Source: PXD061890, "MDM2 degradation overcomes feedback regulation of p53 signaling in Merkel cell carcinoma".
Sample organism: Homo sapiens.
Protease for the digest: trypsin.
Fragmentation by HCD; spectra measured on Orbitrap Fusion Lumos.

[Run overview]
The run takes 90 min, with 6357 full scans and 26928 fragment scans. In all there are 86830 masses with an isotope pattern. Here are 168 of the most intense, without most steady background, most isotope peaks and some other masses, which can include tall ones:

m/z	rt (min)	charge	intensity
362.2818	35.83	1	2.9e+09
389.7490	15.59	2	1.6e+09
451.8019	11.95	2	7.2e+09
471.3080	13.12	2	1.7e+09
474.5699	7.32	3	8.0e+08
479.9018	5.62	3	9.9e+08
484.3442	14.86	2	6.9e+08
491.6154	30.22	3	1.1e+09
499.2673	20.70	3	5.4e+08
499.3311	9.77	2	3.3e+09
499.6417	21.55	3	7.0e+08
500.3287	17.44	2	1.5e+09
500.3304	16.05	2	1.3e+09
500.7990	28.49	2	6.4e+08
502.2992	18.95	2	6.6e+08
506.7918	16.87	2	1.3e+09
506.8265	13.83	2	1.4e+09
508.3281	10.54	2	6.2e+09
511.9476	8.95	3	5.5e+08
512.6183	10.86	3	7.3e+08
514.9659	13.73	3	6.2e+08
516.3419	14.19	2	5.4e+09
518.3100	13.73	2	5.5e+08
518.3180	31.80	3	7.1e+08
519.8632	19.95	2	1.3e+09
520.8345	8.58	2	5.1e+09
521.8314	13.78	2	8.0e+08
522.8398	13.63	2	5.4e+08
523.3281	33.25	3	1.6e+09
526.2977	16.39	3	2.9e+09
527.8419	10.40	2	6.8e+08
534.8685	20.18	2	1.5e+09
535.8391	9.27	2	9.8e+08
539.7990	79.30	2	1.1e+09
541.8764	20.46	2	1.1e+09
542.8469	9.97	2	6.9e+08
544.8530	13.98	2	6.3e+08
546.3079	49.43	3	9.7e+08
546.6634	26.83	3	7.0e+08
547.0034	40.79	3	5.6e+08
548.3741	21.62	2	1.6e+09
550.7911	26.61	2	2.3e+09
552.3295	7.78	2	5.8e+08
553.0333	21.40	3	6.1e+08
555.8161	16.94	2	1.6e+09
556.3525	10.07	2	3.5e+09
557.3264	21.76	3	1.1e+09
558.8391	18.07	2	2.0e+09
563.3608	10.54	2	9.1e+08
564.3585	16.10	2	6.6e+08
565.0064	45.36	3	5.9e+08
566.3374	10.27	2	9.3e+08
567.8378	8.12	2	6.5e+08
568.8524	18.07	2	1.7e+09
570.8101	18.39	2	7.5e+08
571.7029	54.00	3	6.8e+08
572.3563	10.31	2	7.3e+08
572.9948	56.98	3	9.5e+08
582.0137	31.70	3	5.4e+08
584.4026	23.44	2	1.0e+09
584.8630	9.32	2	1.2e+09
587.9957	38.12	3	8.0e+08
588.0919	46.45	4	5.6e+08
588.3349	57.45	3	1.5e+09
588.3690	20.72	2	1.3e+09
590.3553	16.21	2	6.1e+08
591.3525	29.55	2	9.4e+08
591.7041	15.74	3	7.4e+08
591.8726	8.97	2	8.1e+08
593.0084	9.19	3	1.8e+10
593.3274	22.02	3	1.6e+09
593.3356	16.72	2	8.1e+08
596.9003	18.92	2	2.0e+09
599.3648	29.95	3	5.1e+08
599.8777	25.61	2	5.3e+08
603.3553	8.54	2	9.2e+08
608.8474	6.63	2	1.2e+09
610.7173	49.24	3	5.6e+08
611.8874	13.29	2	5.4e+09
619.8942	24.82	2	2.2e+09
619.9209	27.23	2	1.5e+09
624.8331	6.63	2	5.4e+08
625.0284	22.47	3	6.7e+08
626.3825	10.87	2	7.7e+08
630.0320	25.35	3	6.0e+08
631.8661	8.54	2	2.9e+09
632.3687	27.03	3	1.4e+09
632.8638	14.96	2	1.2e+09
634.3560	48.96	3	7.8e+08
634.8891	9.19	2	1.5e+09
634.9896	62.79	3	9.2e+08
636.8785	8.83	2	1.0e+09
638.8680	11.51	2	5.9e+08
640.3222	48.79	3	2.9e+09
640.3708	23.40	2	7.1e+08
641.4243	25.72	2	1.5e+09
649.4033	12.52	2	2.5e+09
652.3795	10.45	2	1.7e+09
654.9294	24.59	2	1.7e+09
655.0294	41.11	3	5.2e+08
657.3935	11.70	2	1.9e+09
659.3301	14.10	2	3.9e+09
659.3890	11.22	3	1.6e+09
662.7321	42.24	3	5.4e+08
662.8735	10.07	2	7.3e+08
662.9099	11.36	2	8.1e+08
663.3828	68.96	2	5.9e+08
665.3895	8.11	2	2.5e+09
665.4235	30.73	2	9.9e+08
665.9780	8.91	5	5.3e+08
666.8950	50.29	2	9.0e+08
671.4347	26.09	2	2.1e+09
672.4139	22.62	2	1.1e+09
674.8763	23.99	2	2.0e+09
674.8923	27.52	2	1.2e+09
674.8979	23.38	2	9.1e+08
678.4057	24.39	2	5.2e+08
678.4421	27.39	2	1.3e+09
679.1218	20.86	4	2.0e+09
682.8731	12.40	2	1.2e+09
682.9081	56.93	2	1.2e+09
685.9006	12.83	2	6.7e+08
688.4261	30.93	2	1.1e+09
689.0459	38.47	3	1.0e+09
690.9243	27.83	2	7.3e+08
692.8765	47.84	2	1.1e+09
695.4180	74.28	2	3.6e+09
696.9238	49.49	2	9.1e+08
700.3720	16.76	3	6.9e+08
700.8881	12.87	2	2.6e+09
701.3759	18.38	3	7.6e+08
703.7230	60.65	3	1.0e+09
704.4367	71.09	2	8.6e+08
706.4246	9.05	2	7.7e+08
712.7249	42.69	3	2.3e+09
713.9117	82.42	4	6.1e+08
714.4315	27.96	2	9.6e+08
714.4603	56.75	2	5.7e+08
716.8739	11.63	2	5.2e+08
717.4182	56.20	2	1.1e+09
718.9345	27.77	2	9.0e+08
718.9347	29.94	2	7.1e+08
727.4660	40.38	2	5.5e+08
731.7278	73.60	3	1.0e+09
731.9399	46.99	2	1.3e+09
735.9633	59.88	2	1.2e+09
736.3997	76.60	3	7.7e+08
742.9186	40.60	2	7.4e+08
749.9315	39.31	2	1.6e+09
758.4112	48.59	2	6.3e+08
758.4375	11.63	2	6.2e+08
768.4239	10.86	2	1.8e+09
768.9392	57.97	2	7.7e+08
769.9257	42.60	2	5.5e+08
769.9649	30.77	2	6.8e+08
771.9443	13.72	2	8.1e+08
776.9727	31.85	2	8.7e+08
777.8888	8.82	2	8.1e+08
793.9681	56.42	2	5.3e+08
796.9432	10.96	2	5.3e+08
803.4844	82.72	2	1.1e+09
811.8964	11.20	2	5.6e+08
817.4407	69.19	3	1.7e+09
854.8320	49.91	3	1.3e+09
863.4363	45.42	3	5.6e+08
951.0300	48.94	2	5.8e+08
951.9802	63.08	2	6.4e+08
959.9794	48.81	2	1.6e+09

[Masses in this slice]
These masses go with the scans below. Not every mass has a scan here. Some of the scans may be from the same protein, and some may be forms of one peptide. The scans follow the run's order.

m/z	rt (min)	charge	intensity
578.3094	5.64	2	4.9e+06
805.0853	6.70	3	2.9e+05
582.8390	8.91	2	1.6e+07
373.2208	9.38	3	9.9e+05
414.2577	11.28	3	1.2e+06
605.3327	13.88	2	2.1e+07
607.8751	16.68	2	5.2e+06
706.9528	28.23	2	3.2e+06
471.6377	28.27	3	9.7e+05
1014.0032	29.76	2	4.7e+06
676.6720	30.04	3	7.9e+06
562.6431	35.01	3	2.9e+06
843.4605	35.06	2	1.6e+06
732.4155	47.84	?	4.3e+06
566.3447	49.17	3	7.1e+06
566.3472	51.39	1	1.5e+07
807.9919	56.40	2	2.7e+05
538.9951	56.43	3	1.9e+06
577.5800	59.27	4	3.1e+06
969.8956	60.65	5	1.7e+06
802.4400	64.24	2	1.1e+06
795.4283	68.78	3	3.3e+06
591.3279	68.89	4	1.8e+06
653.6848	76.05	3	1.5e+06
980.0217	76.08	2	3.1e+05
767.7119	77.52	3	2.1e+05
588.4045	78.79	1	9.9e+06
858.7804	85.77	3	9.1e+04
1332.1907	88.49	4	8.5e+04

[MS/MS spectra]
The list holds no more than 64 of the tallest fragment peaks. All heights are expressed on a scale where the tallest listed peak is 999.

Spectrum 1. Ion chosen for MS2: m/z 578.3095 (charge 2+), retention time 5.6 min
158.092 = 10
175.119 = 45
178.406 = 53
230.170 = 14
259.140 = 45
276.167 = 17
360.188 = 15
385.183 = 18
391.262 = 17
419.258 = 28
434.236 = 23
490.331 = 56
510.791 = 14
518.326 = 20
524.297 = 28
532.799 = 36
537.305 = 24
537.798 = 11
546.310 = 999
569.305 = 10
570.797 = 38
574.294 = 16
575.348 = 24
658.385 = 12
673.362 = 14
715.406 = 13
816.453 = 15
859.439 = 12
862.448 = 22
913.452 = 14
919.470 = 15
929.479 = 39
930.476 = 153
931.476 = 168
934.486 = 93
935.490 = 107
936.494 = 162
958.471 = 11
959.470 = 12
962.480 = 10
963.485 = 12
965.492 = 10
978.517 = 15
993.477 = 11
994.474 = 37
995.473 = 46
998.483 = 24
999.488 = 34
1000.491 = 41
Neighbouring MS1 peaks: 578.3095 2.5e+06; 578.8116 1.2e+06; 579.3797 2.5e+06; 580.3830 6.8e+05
Likeliest peptide: [TMTpro]-NVGM[Oxidation]GTTR, 90%
Protein: CLIP-associating protein 1 (CLASP1, Q7Z460)
What each peak is:
m/z 175.119: y1
m/z 276.167: y2
m/z 434.236: y4
m/z 419.258: b1
m/z 518.326: b2
m/z 575.348: b3
m/z 158.092: y1-NH3
m/z 259.140: y2-NH3
m/z 360.188: y3-NH3
m/z 574.294: y6-CH4SO
m/z 673.362: y7-CH4SO
m/z 658.385: b4-CH4SO
m/z 715.406: b5-CH4SO
m/z 816.453: b6-CH4SO
m/z 862.448: b6-H2O
m/z 963.485: b7-H2O
m/z 391.262: a1
m/z 490.331: a2
m/z 546.310: precursor-CH4SO++
m/z 569.305: precursor-H2O++

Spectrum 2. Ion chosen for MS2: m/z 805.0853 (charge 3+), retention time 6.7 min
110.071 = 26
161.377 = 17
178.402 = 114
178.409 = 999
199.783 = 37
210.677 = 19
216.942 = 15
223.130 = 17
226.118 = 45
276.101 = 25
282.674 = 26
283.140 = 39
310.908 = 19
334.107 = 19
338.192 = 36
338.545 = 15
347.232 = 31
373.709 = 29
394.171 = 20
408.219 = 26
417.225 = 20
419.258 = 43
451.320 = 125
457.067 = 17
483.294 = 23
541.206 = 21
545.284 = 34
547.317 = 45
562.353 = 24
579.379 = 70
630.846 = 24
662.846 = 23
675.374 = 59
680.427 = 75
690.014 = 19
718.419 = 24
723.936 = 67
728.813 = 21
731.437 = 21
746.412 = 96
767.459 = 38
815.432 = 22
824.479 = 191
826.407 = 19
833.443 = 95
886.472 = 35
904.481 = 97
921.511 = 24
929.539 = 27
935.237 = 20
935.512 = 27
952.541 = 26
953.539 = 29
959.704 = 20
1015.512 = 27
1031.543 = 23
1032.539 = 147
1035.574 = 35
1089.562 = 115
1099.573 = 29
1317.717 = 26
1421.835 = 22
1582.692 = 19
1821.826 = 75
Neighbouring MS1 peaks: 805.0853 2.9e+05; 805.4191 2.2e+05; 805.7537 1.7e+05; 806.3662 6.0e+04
Likeliest peptide: [TMTpro]-NQQASAQGPQM[Oxidation]QGSTQK[TMTpro], 99%
Protein: Polyhomeotic-like protein 1 (PHC1, P78364)
What each peak is:
m/z 451.320: y1
m/z 579.379: y2
m/z 680.427: y3
m/z 767.459: y4
m/z 824.479: y5
m/z 952.541: y6
m/z 1099.573: y7
m/z 662.846: y9++
m/z 419.258: b1
m/z 547.317: b2
m/z 675.374: b3
m/z 746.412: b4
m/z 833.443: b5
m/z 904.481: b6
m/z 1032.539: b7
m/z 1089.562: b8
m/z 562.353: y2-NH3
m/z 935.512: y6-NH3
m/z 1035.574: y7-CH4SO
m/z 630.846: y9-CH4SO++
m/z 1317.717: y10-CH4SO
m/z 815.432: b5-H2O
m/z 886.472: b6-H2O
m/z 1015.512: b7-NH3
m/z 718.419: a4
m/z 283.140: int. QGP
m/z 953.539: y6 isotope

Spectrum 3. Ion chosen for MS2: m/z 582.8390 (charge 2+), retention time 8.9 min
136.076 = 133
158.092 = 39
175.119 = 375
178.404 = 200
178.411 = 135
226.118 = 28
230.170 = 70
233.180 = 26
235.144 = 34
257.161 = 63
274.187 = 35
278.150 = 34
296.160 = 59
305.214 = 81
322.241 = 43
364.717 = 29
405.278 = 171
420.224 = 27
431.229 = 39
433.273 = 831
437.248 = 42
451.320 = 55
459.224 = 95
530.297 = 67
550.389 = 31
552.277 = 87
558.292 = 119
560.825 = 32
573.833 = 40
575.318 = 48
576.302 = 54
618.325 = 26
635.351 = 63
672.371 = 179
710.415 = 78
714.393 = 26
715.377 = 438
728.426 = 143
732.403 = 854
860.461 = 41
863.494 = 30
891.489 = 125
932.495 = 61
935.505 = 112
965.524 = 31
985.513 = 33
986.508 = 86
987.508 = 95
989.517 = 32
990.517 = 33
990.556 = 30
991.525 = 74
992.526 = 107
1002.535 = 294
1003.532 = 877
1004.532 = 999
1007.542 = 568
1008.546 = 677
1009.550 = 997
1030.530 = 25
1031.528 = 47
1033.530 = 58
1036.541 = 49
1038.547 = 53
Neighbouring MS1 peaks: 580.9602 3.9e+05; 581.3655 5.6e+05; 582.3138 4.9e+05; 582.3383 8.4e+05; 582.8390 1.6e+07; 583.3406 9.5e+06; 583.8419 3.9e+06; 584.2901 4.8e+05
Likeliest peptide: [TMTpro]-QPPTYVR, 99%
Protein: Lipase maturation factor 2 (LMF2, Q9BU23)
What each peak is:
m/z 175.119: y1
m/z 274.187: y2
m/z 437.248: y3
m/z 635.351: y5
m/z 732.403: y6
m/z 433.273: b1
m/z 728.426: b4
m/z 891.489: b5
m/z 990.556: b6
m/z 158.092: y1-NH3
m/z 257.161: y2-NH3
m/z 420.224: y3-NH3
m/z 618.325: y5-NH3
m/z 714.393: y6-H2O
m/z 715.377: y6-NH3
m/z 710.415: b4-H2O
m/z 405.278: a1
m/z 863.494: a5
m/z 573.833: precursor-H2O++
m/z 278.150: int. PPT-H2O
m/z 296.160: int. PPT
m/z 459.224: int. PPTY
m/z 558.292: int. PPTYV
m/z 136.076: Y immonium
m/z 305.214: intact tag

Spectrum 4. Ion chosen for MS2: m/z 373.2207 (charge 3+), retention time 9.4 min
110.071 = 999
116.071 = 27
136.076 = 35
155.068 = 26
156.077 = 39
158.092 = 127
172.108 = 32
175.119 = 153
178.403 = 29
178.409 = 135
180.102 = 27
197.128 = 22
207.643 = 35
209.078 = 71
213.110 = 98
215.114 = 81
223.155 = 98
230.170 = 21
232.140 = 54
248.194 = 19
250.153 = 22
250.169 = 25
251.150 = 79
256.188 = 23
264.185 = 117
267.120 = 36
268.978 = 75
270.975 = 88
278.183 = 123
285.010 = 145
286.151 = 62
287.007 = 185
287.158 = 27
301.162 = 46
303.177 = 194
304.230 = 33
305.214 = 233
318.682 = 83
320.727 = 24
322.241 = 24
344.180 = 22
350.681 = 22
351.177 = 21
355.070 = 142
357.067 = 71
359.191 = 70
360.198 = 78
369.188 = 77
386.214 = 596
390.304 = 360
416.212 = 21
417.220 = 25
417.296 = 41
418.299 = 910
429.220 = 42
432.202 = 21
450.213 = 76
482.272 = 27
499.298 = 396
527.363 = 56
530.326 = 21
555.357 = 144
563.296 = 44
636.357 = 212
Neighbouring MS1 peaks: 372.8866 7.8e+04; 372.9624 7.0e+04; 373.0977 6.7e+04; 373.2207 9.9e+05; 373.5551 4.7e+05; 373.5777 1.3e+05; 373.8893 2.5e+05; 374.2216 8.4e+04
Likeliest peptide: [TMTpro]-IHLM[Oxidation]AGR, 80%; or [TMTpro]-LHIM[Oxidation]AGR, 20%
The sequence fits with Ile and with Leu.
Protein: Putative hydroxypyruvate isomerase (HYI, Q5T013) (or a close relative)
What each peak is (first sequence):
m/z 175.119: y1
m/z 232.140: y2
m/z 303.177: y3
m/z 450.213: y4
m/z 563.296: y5
m/z 350.681: y6++
m/z 418.299: b1
m/z 555.357: b2
m/z 278.183: b2++
m/z 158.092: y1-NH3
m/z 215.114: y2-NH3
m/z 286.151: y3-NH3
m/z 386.214: y4-CH4SO
m/z 432.202: y4-H2O
m/z 499.298: y5-CH4SO
m/z 636.357: y6-CH4SO
m/z 318.682: y6-CH4SO++
m/z 390.304: a1
m/z 527.363: a2
m/z 223.155: int. HL-CO
m/z 251.150: int. HL
m/z 110.071: H immonium
m/z 305.214: intact tag

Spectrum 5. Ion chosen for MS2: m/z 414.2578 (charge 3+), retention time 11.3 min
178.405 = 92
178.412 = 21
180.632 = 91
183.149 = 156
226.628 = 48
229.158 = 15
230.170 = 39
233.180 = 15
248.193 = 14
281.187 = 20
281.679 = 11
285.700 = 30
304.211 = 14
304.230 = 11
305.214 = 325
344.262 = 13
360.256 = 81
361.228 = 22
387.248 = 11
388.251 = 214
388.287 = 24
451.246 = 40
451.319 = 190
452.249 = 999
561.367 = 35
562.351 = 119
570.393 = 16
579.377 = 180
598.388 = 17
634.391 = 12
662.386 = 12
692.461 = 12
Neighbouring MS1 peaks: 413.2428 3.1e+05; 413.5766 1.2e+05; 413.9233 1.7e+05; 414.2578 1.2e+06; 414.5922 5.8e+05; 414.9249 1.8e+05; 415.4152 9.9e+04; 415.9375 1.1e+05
Likeliest peptide: no peptide assigned

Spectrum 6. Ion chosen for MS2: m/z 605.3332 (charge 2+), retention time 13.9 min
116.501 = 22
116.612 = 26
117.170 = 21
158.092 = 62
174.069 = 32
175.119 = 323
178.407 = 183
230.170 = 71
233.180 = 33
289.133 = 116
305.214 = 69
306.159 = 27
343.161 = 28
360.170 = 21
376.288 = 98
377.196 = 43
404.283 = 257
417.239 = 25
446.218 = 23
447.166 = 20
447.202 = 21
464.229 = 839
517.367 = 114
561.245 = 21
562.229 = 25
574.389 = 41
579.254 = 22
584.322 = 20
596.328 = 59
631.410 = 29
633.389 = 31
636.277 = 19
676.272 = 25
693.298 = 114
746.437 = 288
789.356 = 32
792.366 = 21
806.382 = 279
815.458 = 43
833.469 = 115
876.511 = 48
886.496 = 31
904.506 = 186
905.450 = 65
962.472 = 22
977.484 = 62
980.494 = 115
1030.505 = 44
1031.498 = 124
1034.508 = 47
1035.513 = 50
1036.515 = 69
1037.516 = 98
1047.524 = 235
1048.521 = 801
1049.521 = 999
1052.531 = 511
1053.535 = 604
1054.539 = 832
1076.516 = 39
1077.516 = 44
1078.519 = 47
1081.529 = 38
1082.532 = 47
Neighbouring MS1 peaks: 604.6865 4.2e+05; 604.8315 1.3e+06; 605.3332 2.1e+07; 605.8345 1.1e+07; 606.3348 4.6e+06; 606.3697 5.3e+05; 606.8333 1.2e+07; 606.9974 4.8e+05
Likeliest peptide: [TMTpro]-VLGGDSAMR, 99%
Protein: Phosphorylated adapter RNA export protein (PHAX, Q9H814)
What each peak is:
m/z 175.119: y1
m/z 306.159: y2
m/z 377.196: y3
m/z 464.229: y4
m/z 579.254: y5
m/z 636.277: y6
m/z 693.298: y7
m/z 806.382: y8
m/z 404.283: b1
m/z 517.367: b2
m/z 574.389: b3
m/z 631.410: b4
m/z 746.437: b5
m/z 833.469: b6
m/z 904.506: b7
m/z 158.092: y1-NH3
m/z 289.133: y2-NH3
m/z 360.170: y3-NH3
m/z 446.218: y4-H2O
m/z 447.202: y4-NH3
m/z 561.245: y5-H2O
m/z 562.229: y5-NH3
m/z 676.272: y7-NH3
m/z 789.356: y8-NH3
m/z 815.458: b6-H2O
m/z 886.496: b7-H2O
m/z 376.288: a1
m/z 876.511: a7
m/z 596.328: precursor-H2O++
m/z 343.161: int. LGGD
m/z 305.214: intact tag

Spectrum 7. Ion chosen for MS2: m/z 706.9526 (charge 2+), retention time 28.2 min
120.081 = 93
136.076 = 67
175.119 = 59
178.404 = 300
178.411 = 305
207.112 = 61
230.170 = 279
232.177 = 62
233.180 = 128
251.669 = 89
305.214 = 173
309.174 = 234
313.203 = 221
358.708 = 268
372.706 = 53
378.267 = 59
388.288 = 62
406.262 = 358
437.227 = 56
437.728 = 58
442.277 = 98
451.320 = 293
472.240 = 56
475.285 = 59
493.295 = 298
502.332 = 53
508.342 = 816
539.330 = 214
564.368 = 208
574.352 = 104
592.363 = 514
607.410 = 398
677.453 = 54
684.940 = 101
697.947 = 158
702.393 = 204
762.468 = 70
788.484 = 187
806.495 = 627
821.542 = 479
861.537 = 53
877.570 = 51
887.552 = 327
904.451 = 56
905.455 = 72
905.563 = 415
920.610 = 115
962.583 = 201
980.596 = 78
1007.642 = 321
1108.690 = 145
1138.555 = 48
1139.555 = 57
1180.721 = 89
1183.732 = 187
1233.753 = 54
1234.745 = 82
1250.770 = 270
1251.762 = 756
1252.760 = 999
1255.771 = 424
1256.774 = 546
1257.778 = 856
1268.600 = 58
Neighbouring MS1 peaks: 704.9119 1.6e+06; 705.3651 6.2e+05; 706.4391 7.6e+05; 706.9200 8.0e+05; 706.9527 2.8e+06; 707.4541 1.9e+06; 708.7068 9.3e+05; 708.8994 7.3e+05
Likeliest peptide: [TMTpro]-TSVLTVGK[TMTpro], 99%
Protein: Diphthine methyl ester synthase (DPH5, Q9H2P9)
What each peak is:
m/z 451.320: y1
m/z 508.342: y2
m/z 607.410: y3
m/z 821.542: y5
m/z 920.610: y6
m/z 1007.642: y7
m/z 406.262: b1
m/z 493.295: b2
m/z 592.363: b3
m/z 806.495: b5
m/z 905.563: b6
m/z 962.583: b7
m/z 475.285: b2-H2O
m/z 574.352: b3-H2O
m/z 788.484: b5-H2O
m/z 887.552: b6-H2O
m/z 378.267: a1
m/z 564.368: a3
m/z 877.570: a6
m/z 697.947: precursor-H2O++
m/z 305.214: intact tag

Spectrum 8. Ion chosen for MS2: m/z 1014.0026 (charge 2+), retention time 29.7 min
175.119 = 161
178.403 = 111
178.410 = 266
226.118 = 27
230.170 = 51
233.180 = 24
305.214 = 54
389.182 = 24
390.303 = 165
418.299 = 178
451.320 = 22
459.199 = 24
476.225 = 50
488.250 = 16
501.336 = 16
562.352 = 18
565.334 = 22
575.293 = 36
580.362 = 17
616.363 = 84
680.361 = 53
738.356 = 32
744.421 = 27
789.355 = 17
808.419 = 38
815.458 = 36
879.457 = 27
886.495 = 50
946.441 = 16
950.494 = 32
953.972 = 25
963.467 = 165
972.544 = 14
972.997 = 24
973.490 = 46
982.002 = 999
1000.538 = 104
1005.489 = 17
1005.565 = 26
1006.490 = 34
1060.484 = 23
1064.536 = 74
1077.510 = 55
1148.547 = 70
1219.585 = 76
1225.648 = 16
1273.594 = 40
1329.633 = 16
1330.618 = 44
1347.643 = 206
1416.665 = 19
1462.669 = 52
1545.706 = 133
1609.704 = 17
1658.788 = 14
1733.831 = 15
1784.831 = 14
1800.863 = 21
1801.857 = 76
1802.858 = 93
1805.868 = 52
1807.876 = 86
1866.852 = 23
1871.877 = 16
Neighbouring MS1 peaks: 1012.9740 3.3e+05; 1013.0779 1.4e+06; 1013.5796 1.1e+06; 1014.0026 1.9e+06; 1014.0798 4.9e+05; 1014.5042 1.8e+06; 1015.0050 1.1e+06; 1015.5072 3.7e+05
Likeliest peptide: [TMTpro]-IM[Oxidation]DQAANPQYVWDR, 99%
Protein: CLIP-associating protein 1 (CLASP1, Q7Z460)
What each peak is:
m/z 175.119: y1
m/z 476.225: y3
m/z 575.293: y4
m/z 738.356: y5
m/z 963.467: y7
m/z 1077.510: y8
m/z 1148.547: y9
m/z 1219.585: y10
m/z 1347.643: y11
m/z 1462.669: y12
m/z 1609.704: y13
m/z 418.299: b1
m/z 565.334: b2
m/z 680.361: b3
m/z 808.419: b4
m/z 879.457: b5
m/z 950.494: b6
m/z 1064.536: b7
m/z 459.199: y3-NH3
m/z 946.441: y7-NH3
m/z 1060.484: y8-NH3
m/z 1329.633: y11-H2O
m/z 1330.618: y11-NH3
m/z 1545.706: y13-CH4SO
m/z 501.336: b2-CH4SO
m/z 616.363: b3-CH4SO
m/z 744.421: b4-CH4SO
m/z 815.458: b5-CH4SO
m/z 886.495: b6-CH4SO
m/z 1000.538: b7-CH4SO
m/z 1225.648: b9-CH4SO
m/z 390.303: a1
m/z 982.002: precursor-CH4SO++
m/z 1005.489: precursor-NH3++
m/z 389.182: int. PQY
m/z 488.250: int. PQYV
m/z 789.355: int. PQYVWD
m/z 305.214: intact tag

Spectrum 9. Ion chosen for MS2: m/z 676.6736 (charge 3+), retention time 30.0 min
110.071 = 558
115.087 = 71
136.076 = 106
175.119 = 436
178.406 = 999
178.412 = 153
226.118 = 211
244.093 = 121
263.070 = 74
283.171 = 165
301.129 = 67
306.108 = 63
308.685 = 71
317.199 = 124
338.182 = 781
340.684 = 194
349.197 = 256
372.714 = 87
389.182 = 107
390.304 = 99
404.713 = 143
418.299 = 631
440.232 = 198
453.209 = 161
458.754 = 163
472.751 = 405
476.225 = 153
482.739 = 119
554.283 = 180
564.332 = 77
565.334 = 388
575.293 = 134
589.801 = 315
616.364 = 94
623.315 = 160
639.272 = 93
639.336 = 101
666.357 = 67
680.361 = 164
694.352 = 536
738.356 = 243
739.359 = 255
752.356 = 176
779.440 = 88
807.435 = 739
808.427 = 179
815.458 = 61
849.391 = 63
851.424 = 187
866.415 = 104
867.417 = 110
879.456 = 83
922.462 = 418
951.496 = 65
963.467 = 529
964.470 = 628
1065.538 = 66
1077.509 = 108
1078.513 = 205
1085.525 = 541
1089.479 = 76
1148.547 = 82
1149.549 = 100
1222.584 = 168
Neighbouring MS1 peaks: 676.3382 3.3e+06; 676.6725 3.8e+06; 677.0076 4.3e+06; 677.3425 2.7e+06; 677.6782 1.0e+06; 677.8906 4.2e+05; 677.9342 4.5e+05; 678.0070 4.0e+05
Likeliest peptide: [TMTpro]-IM[Oxidation]DQAANPQYVWDR isolated at M+1, 99%
Protein: CLIP-associating protein 1 (CLASP1, Q7Z460)
What each peak is:
m/z 175.119: y1
m/z 476.225: y3
m/z 575.293: y4
m/z 738.356: y5
m/z 866.415: y6
m/z 963.467: y7
m/z 1077.509: y8
m/z 1148.547: y9
m/z 418.299: b1
m/z 565.334: b2
m/z 680.361: b3
m/z 808.427: b4
m/z 879.456: b5
m/z 849.391: y6-NH3
m/z 616.364: b3-CH4SO
m/z 815.458: b5-CH4SO
m/z 390.304: a1
m/z 389.182: int. PQY
m/z 136.076: Y immonium
m/z 739.359: y5 isotope
m/z 867.417: y6 isotope
m/z 964.470: y7 isotope
m/z 1078.513: y8 isotope
m/z 1149.549: y9 isotope

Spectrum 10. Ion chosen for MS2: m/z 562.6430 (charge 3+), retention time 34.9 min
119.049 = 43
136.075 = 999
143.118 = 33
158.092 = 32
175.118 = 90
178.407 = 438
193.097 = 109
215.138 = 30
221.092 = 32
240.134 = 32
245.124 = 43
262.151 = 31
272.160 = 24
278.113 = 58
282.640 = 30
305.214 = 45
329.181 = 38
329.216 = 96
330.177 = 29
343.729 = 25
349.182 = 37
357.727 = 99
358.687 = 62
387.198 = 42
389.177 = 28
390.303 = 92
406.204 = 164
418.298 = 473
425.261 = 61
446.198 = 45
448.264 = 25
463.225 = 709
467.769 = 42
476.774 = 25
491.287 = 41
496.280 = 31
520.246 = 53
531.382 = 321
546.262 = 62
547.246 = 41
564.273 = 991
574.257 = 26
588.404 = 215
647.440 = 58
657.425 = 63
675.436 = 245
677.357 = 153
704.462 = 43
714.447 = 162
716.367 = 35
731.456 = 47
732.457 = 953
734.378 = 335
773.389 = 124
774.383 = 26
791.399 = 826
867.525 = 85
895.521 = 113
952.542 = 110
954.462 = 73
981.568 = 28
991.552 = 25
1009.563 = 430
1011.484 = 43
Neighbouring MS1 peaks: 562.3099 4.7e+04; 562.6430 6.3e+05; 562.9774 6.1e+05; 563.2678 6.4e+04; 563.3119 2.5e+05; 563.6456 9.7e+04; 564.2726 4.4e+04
Likeliest peptide: [TMTpro]-LLGSGYGGLTGGSSR, 99%
Protein: CLIP-associating protein 1 (CLASP1, Q7Z460)
What each peak is:
m/z 175.118: y1
m/z 262.151: y2
m/z 349.182: y3
m/z 406.204: y4
m/z 463.225: y5
m/z 564.273: y6
m/z 282.640: y6++
m/z 677.357: y7
m/z 734.378: y8
m/z 791.399: y9
m/z 954.462: y10
m/z 1011.484: y11
m/z 418.298: b1
m/z 531.382: b2
m/z 588.404: b3
m/z 675.436: b4
m/z 732.457: b5
m/z 895.521: b6
m/z 952.542: b7
m/z 1009.563: b8
m/z 158.092: y1-NH3
m/z 245.124: y2-NH3
m/z 389.177: y4-NH3
m/z 446.198: y5-NH3
m/z 546.262: y6-H2O
m/z 547.246: y6-NH3
m/z 330.177: y7-H2O++
m/z 716.367: y8-H2O
m/z 358.687: y8-H2O++
m/z 773.389: y9-H2O
m/z 387.198: y9-H2O++
m/z 657.425: b4-H2O
m/z 714.447: b5-H2O
m/z 991.552: b8-H2O
m/z 390.303: a1
m/z 647.440: a4
m/z 704.462: a5
m/z 867.525: a6
m/z 981.568: a8
m/z 193.097: int. GY-CO
m/z 215.138: int. LT
m/z 221.092: int. GY
m/z 272.160: int. GLT
m/z 278.113: int. GYG
m/z 329.181: int. GGLT
m/z 136.075: Y immonium
m/z 305.214: intact tag

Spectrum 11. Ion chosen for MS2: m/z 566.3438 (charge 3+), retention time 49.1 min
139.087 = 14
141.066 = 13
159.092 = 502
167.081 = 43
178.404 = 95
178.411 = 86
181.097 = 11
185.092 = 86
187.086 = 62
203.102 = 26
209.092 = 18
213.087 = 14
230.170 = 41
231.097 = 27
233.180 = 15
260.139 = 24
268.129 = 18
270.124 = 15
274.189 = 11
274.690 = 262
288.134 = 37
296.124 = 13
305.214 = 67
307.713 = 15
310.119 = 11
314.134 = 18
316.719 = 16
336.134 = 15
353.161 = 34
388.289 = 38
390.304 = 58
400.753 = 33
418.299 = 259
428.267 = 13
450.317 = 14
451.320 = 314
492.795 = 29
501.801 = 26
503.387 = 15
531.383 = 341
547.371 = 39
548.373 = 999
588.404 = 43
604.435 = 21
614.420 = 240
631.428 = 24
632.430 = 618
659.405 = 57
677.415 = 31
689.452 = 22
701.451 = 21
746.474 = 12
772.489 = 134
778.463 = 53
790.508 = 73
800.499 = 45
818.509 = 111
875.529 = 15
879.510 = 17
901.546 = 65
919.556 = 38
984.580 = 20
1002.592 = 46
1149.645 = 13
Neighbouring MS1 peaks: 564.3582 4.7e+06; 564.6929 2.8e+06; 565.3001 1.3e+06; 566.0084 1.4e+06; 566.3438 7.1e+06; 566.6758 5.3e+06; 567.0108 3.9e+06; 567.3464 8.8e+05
Likeliest peptide: [TMTpro]-IITWTTEPK[TMTpro], 99%
Protein: CLIP-associating protein 1 (CLASP1, Q7Z460)
What each peak is:
m/z 451.320: y1
m/z 548.373: y2
m/z 274.690: y2++
m/z 677.415: y3
m/z 778.463: y4
m/z 879.510: y5
m/z 418.299: b1
m/z 531.383: b2
m/z 632.430: b3
m/z 818.509: b4
m/z 919.556: b5
m/z 1149.645: b7
m/z 659.405: y3-H2O
m/z 614.420: b3-H2O
m/z 800.499: b4-H2O
m/z 901.546: b5-H2O
m/z 1002.592: b6-H2O
m/z 390.304: a1
m/z 503.387: a2
m/z 604.435: a3
m/z 185.092: int. TT-H2O
m/z 203.102: int. TT
m/z 213.087: int. TE-H2O
m/z 231.097: int. TE
m/z 260.139: int. TW-CO
m/z 270.124: int. TW-H2O
m/z 288.134: int. TW
m/z 159.092: W immonium
m/z 305.214: intact tag

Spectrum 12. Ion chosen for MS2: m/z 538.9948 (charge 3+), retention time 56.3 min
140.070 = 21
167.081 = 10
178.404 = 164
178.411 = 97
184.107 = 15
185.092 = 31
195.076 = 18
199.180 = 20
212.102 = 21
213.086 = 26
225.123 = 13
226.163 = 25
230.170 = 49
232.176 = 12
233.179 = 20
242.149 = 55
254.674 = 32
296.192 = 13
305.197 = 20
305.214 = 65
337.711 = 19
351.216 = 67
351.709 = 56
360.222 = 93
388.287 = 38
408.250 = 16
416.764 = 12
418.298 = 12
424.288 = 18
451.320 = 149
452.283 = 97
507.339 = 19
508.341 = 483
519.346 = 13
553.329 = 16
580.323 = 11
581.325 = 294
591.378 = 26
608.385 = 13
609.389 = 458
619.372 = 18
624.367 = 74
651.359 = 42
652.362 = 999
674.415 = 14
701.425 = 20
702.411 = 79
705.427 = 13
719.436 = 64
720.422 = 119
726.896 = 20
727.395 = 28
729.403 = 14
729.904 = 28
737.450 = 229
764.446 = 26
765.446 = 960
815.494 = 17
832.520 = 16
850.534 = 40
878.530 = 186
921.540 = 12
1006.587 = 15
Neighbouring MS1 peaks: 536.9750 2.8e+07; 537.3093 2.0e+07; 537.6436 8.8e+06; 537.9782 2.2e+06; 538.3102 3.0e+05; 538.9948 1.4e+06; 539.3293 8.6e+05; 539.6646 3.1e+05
Likeliest peptide: [TMTpro]-FEALLQTGK[TMTpro], 99%
Protein: Interleukin-1 receptor-associated kinase 4 (IRAK4, Q9NWZ3)
What each peak is:
m/z 451.320: y1
m/z 226.163: y1++
m/z 508.341: y2
m/z 254.674: y2++
m/z 609.389: y3
m/z 305.197: y3++
m/z 737.450: y4
m/z 850.534: y5
m/z 452.283: b1
m/z 581.325: b2
m/z 652.362: b3
m/z 765.446: b4
m/z 878.530: b5
m/z 1006.587: b6
m/z 591.378: y3-H2O
m/z 296.192: y3-H2O++
m/z 719.436: y4-H2O
m/z 720.422: y4-NH3
m/z 360.222: y4-H2O++
m/z 832.520: y5-H2O
m/z 416.764: y5-H2O++
m/z 424.288: a1
m/z 553.329: a2
m/z 624.367: a3
m/z 242.149: int. LQ
m/z 305.214: intact tag

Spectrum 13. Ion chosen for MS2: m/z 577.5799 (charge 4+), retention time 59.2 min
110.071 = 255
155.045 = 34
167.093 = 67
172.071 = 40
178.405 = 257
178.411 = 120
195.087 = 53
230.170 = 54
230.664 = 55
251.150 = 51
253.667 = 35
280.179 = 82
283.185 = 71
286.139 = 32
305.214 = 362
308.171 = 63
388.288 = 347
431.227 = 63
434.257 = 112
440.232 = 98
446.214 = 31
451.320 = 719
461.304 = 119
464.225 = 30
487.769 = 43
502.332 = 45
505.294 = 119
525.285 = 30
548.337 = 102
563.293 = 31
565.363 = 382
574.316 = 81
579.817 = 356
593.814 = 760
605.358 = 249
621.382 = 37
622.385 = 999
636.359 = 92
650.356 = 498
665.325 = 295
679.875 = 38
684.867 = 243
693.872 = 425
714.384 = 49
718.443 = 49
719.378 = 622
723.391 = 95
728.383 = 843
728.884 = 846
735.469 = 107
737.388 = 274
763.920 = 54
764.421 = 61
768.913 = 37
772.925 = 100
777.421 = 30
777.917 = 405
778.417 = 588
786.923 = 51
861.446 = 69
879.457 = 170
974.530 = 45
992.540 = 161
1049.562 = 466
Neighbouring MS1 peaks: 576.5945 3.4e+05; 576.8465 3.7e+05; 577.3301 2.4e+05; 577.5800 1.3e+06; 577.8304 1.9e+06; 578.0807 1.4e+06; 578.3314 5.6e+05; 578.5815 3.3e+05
Likeliest peptide: [TMTpro]-EAC[Carbamidomethyl]ITLGHLSSVLGNK[TMTpro], 99%
Protein: CLIP-associating protein 1 (CLASP1, Q7Z460)
What each peak is:
m/z 451.320: y1
m/z 565.363: y2
m/z 283.185: y2++
m/z 622.385: y3
m/z 735.469: y4
m/z 548.337: y13+++
m/z 434.257: b1
m/z 505.294: b2
m/z 665.325: b3
m/z 778.417: b4
m/z 879.457: b5
m/z 992.540: b6
m/z 1049.562: b7
m/z 593.814: b8++
m/z 650.356: b9++
m/z 693.872: b10++
m/z 737.388: b11++
m/z 786.923: b12++
m/z 605.358: y3-NH3
m/z 718.443: y4-NH3
m/z 861.446: b5-H2O
m/z 974.530: b6-H2O
m/z 684.867: b10-H2O++
m/z 728.383: b11-H2O++
m/z 777.917: b12-H2O++
m/z 167.093: int. GH-CO
m/z 172.071: int. GN
m/z 195.087: int. GH
m/z 251.150: int. HL
m/z 308.171: int. LGH
m/z 110.071: H immonium
m/z 305.214: intact tag
m/z 728.884: b11-H2O++ isotope

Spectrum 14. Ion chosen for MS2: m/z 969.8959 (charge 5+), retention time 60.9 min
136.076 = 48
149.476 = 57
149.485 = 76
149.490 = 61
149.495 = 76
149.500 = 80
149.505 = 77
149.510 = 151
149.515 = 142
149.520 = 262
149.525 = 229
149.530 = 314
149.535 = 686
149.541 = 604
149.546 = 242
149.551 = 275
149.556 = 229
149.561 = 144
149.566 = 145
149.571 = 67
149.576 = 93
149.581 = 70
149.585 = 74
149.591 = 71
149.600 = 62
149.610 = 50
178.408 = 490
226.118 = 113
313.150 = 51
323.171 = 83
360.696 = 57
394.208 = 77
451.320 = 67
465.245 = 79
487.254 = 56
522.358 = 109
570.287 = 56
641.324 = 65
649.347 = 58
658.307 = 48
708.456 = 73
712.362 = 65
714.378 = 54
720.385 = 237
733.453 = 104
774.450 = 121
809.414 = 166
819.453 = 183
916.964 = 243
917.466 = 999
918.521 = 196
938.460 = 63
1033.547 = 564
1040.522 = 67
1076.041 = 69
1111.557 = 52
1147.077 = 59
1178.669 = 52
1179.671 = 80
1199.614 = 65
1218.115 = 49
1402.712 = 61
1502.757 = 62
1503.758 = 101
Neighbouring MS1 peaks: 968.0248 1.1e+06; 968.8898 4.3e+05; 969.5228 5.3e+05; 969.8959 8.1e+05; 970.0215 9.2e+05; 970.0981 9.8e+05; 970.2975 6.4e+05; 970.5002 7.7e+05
Likeliest peptide: no confident match

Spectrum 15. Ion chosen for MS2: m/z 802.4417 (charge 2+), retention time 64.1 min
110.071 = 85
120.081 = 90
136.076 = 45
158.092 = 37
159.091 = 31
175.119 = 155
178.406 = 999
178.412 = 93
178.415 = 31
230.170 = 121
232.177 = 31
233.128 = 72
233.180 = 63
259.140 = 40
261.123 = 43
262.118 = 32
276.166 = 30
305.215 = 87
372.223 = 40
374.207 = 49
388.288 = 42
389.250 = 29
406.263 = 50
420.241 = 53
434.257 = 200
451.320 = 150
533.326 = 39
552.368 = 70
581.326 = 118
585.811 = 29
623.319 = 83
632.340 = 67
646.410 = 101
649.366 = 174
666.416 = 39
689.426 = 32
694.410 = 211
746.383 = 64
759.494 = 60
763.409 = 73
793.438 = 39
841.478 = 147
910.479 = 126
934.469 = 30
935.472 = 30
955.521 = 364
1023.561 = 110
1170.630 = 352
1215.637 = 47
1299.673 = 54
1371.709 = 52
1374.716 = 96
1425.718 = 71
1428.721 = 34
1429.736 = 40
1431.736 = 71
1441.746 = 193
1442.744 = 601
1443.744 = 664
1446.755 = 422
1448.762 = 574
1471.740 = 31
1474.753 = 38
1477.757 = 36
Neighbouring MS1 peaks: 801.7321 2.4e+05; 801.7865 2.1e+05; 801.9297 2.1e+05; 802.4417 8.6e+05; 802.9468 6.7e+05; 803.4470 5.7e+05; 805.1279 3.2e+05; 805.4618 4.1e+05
Likeliest peptide: [TMTpro]-EFLFNPYLTR, 99%
Protein: Homeobox protein Hox-D8 (HOXD8, P13378) (or a close relative)
What each peak is:
m/z 175.119: y1
m/z 276.166: y2
m/z 389.250: y3
m/z 649.366: y5
m/z 763.409: y6
m/z 910.479: y7
m/z 1023.561: y8
m/z 1170.630: y9
m/z 434.257: b1
m/z 581.326: b2
m/z 694.410: b3
m/z 841.478: b4
m/z 955.521: b5
m/z 1215.637: b7
m/z 158.092: y1-NH3
m/z 259.140: y2-NH3
m/z 372.223: y3-NH3
m/z 632.340: y5-NH3
m/z 746.383: y6-NH3
m/z 406.263: a1
m/z 666.416: a3
m/z 793.438: precursor-H2O++
m/z 374.207: int. PYL
m/z 120.081: F immonium
m/z 136.076: Y immonium
m/z 305.215: intact tag

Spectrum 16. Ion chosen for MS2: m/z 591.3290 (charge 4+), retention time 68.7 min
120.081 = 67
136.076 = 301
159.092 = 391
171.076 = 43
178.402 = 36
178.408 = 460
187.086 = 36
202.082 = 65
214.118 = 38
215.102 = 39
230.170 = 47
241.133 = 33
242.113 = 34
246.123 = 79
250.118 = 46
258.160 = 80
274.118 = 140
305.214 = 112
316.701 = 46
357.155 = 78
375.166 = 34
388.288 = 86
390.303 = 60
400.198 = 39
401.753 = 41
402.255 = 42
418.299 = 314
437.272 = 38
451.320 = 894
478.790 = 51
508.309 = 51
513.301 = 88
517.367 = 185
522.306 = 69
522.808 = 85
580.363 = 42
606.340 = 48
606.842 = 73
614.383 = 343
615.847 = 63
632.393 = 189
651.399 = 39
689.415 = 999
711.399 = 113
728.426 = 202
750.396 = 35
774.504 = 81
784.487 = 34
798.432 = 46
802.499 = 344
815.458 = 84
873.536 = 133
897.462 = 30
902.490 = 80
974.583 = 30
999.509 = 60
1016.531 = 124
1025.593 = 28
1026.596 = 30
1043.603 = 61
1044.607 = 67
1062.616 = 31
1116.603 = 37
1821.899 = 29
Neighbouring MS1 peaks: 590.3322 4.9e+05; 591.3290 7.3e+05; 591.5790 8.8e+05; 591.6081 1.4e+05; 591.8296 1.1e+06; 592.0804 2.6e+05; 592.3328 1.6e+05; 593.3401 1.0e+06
Likeliest peptide: [TMTpro]-LVDGLATSWVNSSNYK[TMTpro], 99%
Protein: CLIP-associating protein 1 (CLASP1, Q7Z460)
What each peak is:
m/z 451.320: y1
m/z 614.383: y2
m/z 728.426: y3
m/z 815.458: y4
m/z 902.490: y5
m/z 1016.531: y6
m/z 418.299: b1
m/z 517.367: b2
m/z 632.393: b3
m/z 689.415: b4
m/z 802.499: b5
m/z 873.536: b6
m/z 974.583: b7
m/z 711.399: y3-NH3
m/z 798.432: y4-NH3
m/z 999.509: y6-NH3
m/z 784.487: b5-H2O
m/z 1043.603: b8-H2O
m/z 390.303: a1
m/z 774.504: a5
m/z 202.082: int. NS
m/z 214.118: int. VN
m/z 215.102: int. VD
m/z 246.123: int. SW-CO
m/z 274.118: int. SW
m/z 357.155: int. TSW-H2O
m/z 375.166: int. TSW
m/z 400.198: int. WVN
m/z 136.076: Y immonium
m/z 159.092: W immonium
m/z 305.214: intact tag
m/z 1044.607: b8-H2O isotope

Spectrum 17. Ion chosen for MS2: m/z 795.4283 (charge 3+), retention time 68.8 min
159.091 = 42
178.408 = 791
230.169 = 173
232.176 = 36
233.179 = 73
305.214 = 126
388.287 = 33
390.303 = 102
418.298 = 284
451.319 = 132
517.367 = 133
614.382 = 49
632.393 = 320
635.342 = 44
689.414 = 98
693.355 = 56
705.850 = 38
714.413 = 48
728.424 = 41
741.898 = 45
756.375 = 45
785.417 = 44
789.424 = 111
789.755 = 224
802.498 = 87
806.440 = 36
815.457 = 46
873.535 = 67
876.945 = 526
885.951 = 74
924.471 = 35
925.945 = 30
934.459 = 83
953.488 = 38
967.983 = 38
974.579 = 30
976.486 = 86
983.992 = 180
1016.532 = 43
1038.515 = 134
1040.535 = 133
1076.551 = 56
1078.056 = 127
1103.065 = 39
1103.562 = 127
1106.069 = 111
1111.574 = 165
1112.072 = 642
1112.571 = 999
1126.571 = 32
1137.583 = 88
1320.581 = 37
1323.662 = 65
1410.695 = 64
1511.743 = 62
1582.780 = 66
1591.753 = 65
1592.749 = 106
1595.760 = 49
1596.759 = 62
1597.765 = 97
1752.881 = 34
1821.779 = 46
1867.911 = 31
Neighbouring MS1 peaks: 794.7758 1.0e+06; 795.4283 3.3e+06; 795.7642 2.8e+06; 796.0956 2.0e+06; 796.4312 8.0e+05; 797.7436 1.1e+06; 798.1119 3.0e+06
Likeliest peptide: no confident match

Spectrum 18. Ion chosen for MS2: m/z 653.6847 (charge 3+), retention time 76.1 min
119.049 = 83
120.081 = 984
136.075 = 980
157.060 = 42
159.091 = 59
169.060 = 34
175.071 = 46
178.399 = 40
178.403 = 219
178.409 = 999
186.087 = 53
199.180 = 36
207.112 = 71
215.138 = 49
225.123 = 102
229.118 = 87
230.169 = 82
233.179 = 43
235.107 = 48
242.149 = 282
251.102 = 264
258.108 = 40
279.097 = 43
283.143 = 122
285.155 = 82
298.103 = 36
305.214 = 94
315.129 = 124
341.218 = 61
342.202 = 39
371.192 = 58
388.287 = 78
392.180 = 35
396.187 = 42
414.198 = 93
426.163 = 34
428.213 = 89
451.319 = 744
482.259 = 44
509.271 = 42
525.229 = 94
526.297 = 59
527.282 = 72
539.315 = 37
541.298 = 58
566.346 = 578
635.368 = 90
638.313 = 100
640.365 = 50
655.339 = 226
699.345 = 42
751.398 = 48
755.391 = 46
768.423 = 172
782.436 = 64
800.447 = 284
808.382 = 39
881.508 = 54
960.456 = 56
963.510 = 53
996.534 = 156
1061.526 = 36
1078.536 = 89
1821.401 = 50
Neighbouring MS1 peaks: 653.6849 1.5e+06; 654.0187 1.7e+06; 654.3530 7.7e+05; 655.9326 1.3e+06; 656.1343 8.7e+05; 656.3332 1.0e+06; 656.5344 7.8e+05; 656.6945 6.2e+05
Likeliest peptide: LQVGQELIDYFSDK[TMTpro], 99%
Protein: CLIP-associating protein 1 (CLASP1, Q7Z460)
What each peak is:
m/z 451.319: y1
m/z 566.346: y2
m/z 800.447: y4
m/z 963.510: y5
m/z 482.259: y5++
m/z 1078.536: y6
m/z 242.149: b2
m/z 341.218: b3
m/z 526.297: b5
m/z 655.339: b6
m/z 768.423: b7
m/z 881.508: b8
m/z 996.534: b9
m/z 635.368: y3-H2O
m/z 782.436: y4-H2O
m/z 225.123: b2-NH3
m/z 509.271: b5-NH3
m/z 638.313: b6-NH3
m/z 751.398: b7-NH3
m/z 186.087: int. GQ
m/z 207.112: int. FS-CO
m/z 229.118: int. ID
m/z 235.107: int. FS
m/z 251.102: int. DY-CO
m/z 258.108: int. QE
m/z 279.097: int. DY
m/z 285.155: int. QVG
m/z 315.129: int. GQE
m/z 342.202: int. LID
m/z 371.192: int. QEL
m/z 392.180: int. IDY
m/z 414.198: int. VGQE
m/z 426.163: int. DYF
m/z 428.213: int. GQEL
m/z 120.081: F immonium
m/z 136.075: Y immonium
m/z 305.214: intact tag

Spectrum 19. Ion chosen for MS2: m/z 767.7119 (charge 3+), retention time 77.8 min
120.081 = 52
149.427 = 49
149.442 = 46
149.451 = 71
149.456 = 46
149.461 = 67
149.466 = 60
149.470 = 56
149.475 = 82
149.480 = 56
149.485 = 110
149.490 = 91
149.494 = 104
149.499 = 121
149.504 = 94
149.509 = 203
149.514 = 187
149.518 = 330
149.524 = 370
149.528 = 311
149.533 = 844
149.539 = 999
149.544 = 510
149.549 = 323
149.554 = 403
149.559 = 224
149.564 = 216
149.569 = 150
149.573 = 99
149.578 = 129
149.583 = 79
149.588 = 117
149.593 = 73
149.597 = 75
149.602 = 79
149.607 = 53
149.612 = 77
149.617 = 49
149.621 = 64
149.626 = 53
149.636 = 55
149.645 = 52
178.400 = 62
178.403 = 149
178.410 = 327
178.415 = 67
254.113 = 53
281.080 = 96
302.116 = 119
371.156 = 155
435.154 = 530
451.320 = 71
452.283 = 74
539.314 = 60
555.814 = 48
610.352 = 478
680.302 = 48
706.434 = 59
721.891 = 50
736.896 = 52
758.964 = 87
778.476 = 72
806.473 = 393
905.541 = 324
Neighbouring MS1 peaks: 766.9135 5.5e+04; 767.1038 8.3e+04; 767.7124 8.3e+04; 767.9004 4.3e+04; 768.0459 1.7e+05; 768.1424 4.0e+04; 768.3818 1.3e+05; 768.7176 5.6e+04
Likeliest peptide: unidentified

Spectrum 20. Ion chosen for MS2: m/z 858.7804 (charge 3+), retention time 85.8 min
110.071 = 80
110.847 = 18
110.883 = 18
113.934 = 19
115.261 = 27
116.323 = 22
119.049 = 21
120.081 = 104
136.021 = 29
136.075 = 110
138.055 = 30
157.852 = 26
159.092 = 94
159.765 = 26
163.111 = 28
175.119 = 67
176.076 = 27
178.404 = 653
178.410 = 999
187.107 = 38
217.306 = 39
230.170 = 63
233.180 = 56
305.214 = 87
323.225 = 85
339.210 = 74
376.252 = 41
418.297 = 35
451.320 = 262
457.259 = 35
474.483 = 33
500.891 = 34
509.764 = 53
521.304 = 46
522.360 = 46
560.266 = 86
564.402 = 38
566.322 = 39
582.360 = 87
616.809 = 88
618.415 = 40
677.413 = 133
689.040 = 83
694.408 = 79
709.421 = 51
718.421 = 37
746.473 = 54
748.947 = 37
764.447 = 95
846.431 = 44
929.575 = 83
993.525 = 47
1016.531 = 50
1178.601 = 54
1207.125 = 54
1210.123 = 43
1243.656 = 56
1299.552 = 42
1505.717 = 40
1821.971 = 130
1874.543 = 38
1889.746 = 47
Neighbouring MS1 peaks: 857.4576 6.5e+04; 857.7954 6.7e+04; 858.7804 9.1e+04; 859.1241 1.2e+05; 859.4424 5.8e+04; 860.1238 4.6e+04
Likeliest peptide: no confident match

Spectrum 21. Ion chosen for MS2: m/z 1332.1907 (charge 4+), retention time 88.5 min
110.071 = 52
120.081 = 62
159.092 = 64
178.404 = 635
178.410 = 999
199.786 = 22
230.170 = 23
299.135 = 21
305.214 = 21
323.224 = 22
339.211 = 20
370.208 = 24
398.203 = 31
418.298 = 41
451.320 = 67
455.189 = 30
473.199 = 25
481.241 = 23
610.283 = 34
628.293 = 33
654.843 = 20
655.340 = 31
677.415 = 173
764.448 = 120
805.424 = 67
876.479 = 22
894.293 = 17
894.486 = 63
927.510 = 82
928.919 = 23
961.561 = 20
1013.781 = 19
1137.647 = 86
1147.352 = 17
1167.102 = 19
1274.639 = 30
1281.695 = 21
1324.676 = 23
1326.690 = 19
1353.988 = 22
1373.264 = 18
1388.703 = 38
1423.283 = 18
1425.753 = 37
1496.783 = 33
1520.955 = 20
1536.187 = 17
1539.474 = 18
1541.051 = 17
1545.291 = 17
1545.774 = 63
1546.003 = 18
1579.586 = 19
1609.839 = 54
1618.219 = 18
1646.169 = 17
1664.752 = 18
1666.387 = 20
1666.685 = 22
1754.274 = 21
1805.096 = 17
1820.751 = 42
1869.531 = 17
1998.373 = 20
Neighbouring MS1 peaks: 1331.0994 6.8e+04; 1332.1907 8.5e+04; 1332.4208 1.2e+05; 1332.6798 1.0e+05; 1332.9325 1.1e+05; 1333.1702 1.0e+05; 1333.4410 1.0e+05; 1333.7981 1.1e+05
Likeliest peptide: unknown

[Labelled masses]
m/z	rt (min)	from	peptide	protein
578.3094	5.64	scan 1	[TMTpro]-NVGM[Oxidation]GTTR	CLASP1
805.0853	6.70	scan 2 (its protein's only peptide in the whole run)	[TMTpro]-NQQASAQGPQM[Oxidation]QGSTQK[TMTpro]	PHC1 (rests on one peptide)
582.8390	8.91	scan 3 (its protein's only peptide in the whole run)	[TMTpro]-QPPTYVR	LMF2 (rests on one peptide)
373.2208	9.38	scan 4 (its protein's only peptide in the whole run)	[TMTpro]-IHLM[Oxidation]AGR (I or L uncertain)	HYI (or a close relative) (rests on one peptide)
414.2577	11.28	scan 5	unknown	-
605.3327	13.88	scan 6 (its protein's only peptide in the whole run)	[TMTpro]-VLGGDSAMR	PHAX (rests on one peptide)
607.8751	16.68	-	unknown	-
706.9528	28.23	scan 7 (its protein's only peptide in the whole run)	[TMTpro]-TSVLTVGK[TMTpro]	DPH5 (rests on one peptide)
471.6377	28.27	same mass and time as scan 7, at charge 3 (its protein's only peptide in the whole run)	[TMTpro]-TSVLTVGK[TMTpro]	DPH5 (rests on one peptide)
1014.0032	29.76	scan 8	[TMTpro]-IM[Oxidation]DQAANPQYVWDR	CLASP1
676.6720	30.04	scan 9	[TMTpro]-IM[Oxidation]DQAANPQYVWDR isolated at M+1	CLASP1
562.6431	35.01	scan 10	[TMTpro]-LLGSGYGGLTGGSSR	CLASP1
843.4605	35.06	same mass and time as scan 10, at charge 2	[TMTpro]-LLGSGYGGLTGGSSR	CLASP1
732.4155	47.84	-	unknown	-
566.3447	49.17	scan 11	[TMTpro]-IITWTTEPK[TMTpro]	CLASP1
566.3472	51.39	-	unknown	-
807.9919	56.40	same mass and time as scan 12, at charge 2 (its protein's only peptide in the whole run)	[TMTpro]-FEALLQTGK[TMTpro]	IRAK4 (rests on one peptide)
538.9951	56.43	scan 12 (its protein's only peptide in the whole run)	[TMTpro]-FEALLQTGK[TMTpro]	IRAK4 (rests on one peptide)
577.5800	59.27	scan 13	[TMTpro]-EAC[Carbamidomethyl]ITLGHLSSVLGNK[TMTpro]	CLASP1
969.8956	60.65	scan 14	unknown	-
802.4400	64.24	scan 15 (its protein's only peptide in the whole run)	[TMTpro]-EFLFNPYLTR	HOXD8 (or a close relative) (rests on one peptide)
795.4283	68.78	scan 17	unknown	-
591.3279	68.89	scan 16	[TMTpro]-LVDGLATSWVNSSNYK[TMTpro]	CLASP1
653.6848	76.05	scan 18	LQVGQELIDYFSDK[TMTpro]	CLASP1
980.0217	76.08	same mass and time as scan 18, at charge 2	LQVGQELIDYFSDK[TMTpro]	CLASP1
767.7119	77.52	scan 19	unknown	-
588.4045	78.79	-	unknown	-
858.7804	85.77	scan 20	unknown	-
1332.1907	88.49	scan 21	unknown	-

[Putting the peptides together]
- Scans 1, 8, 9, 10, 11, 13, 16 and 18: 7 peptides of CLIP-associating protein 1 (CLASP1, Q7Z460). These scans cover residues 21-34, 50-65, 118-131, 269-276, 387-402, 692-706 and 1027-1035 of its 1538 residues.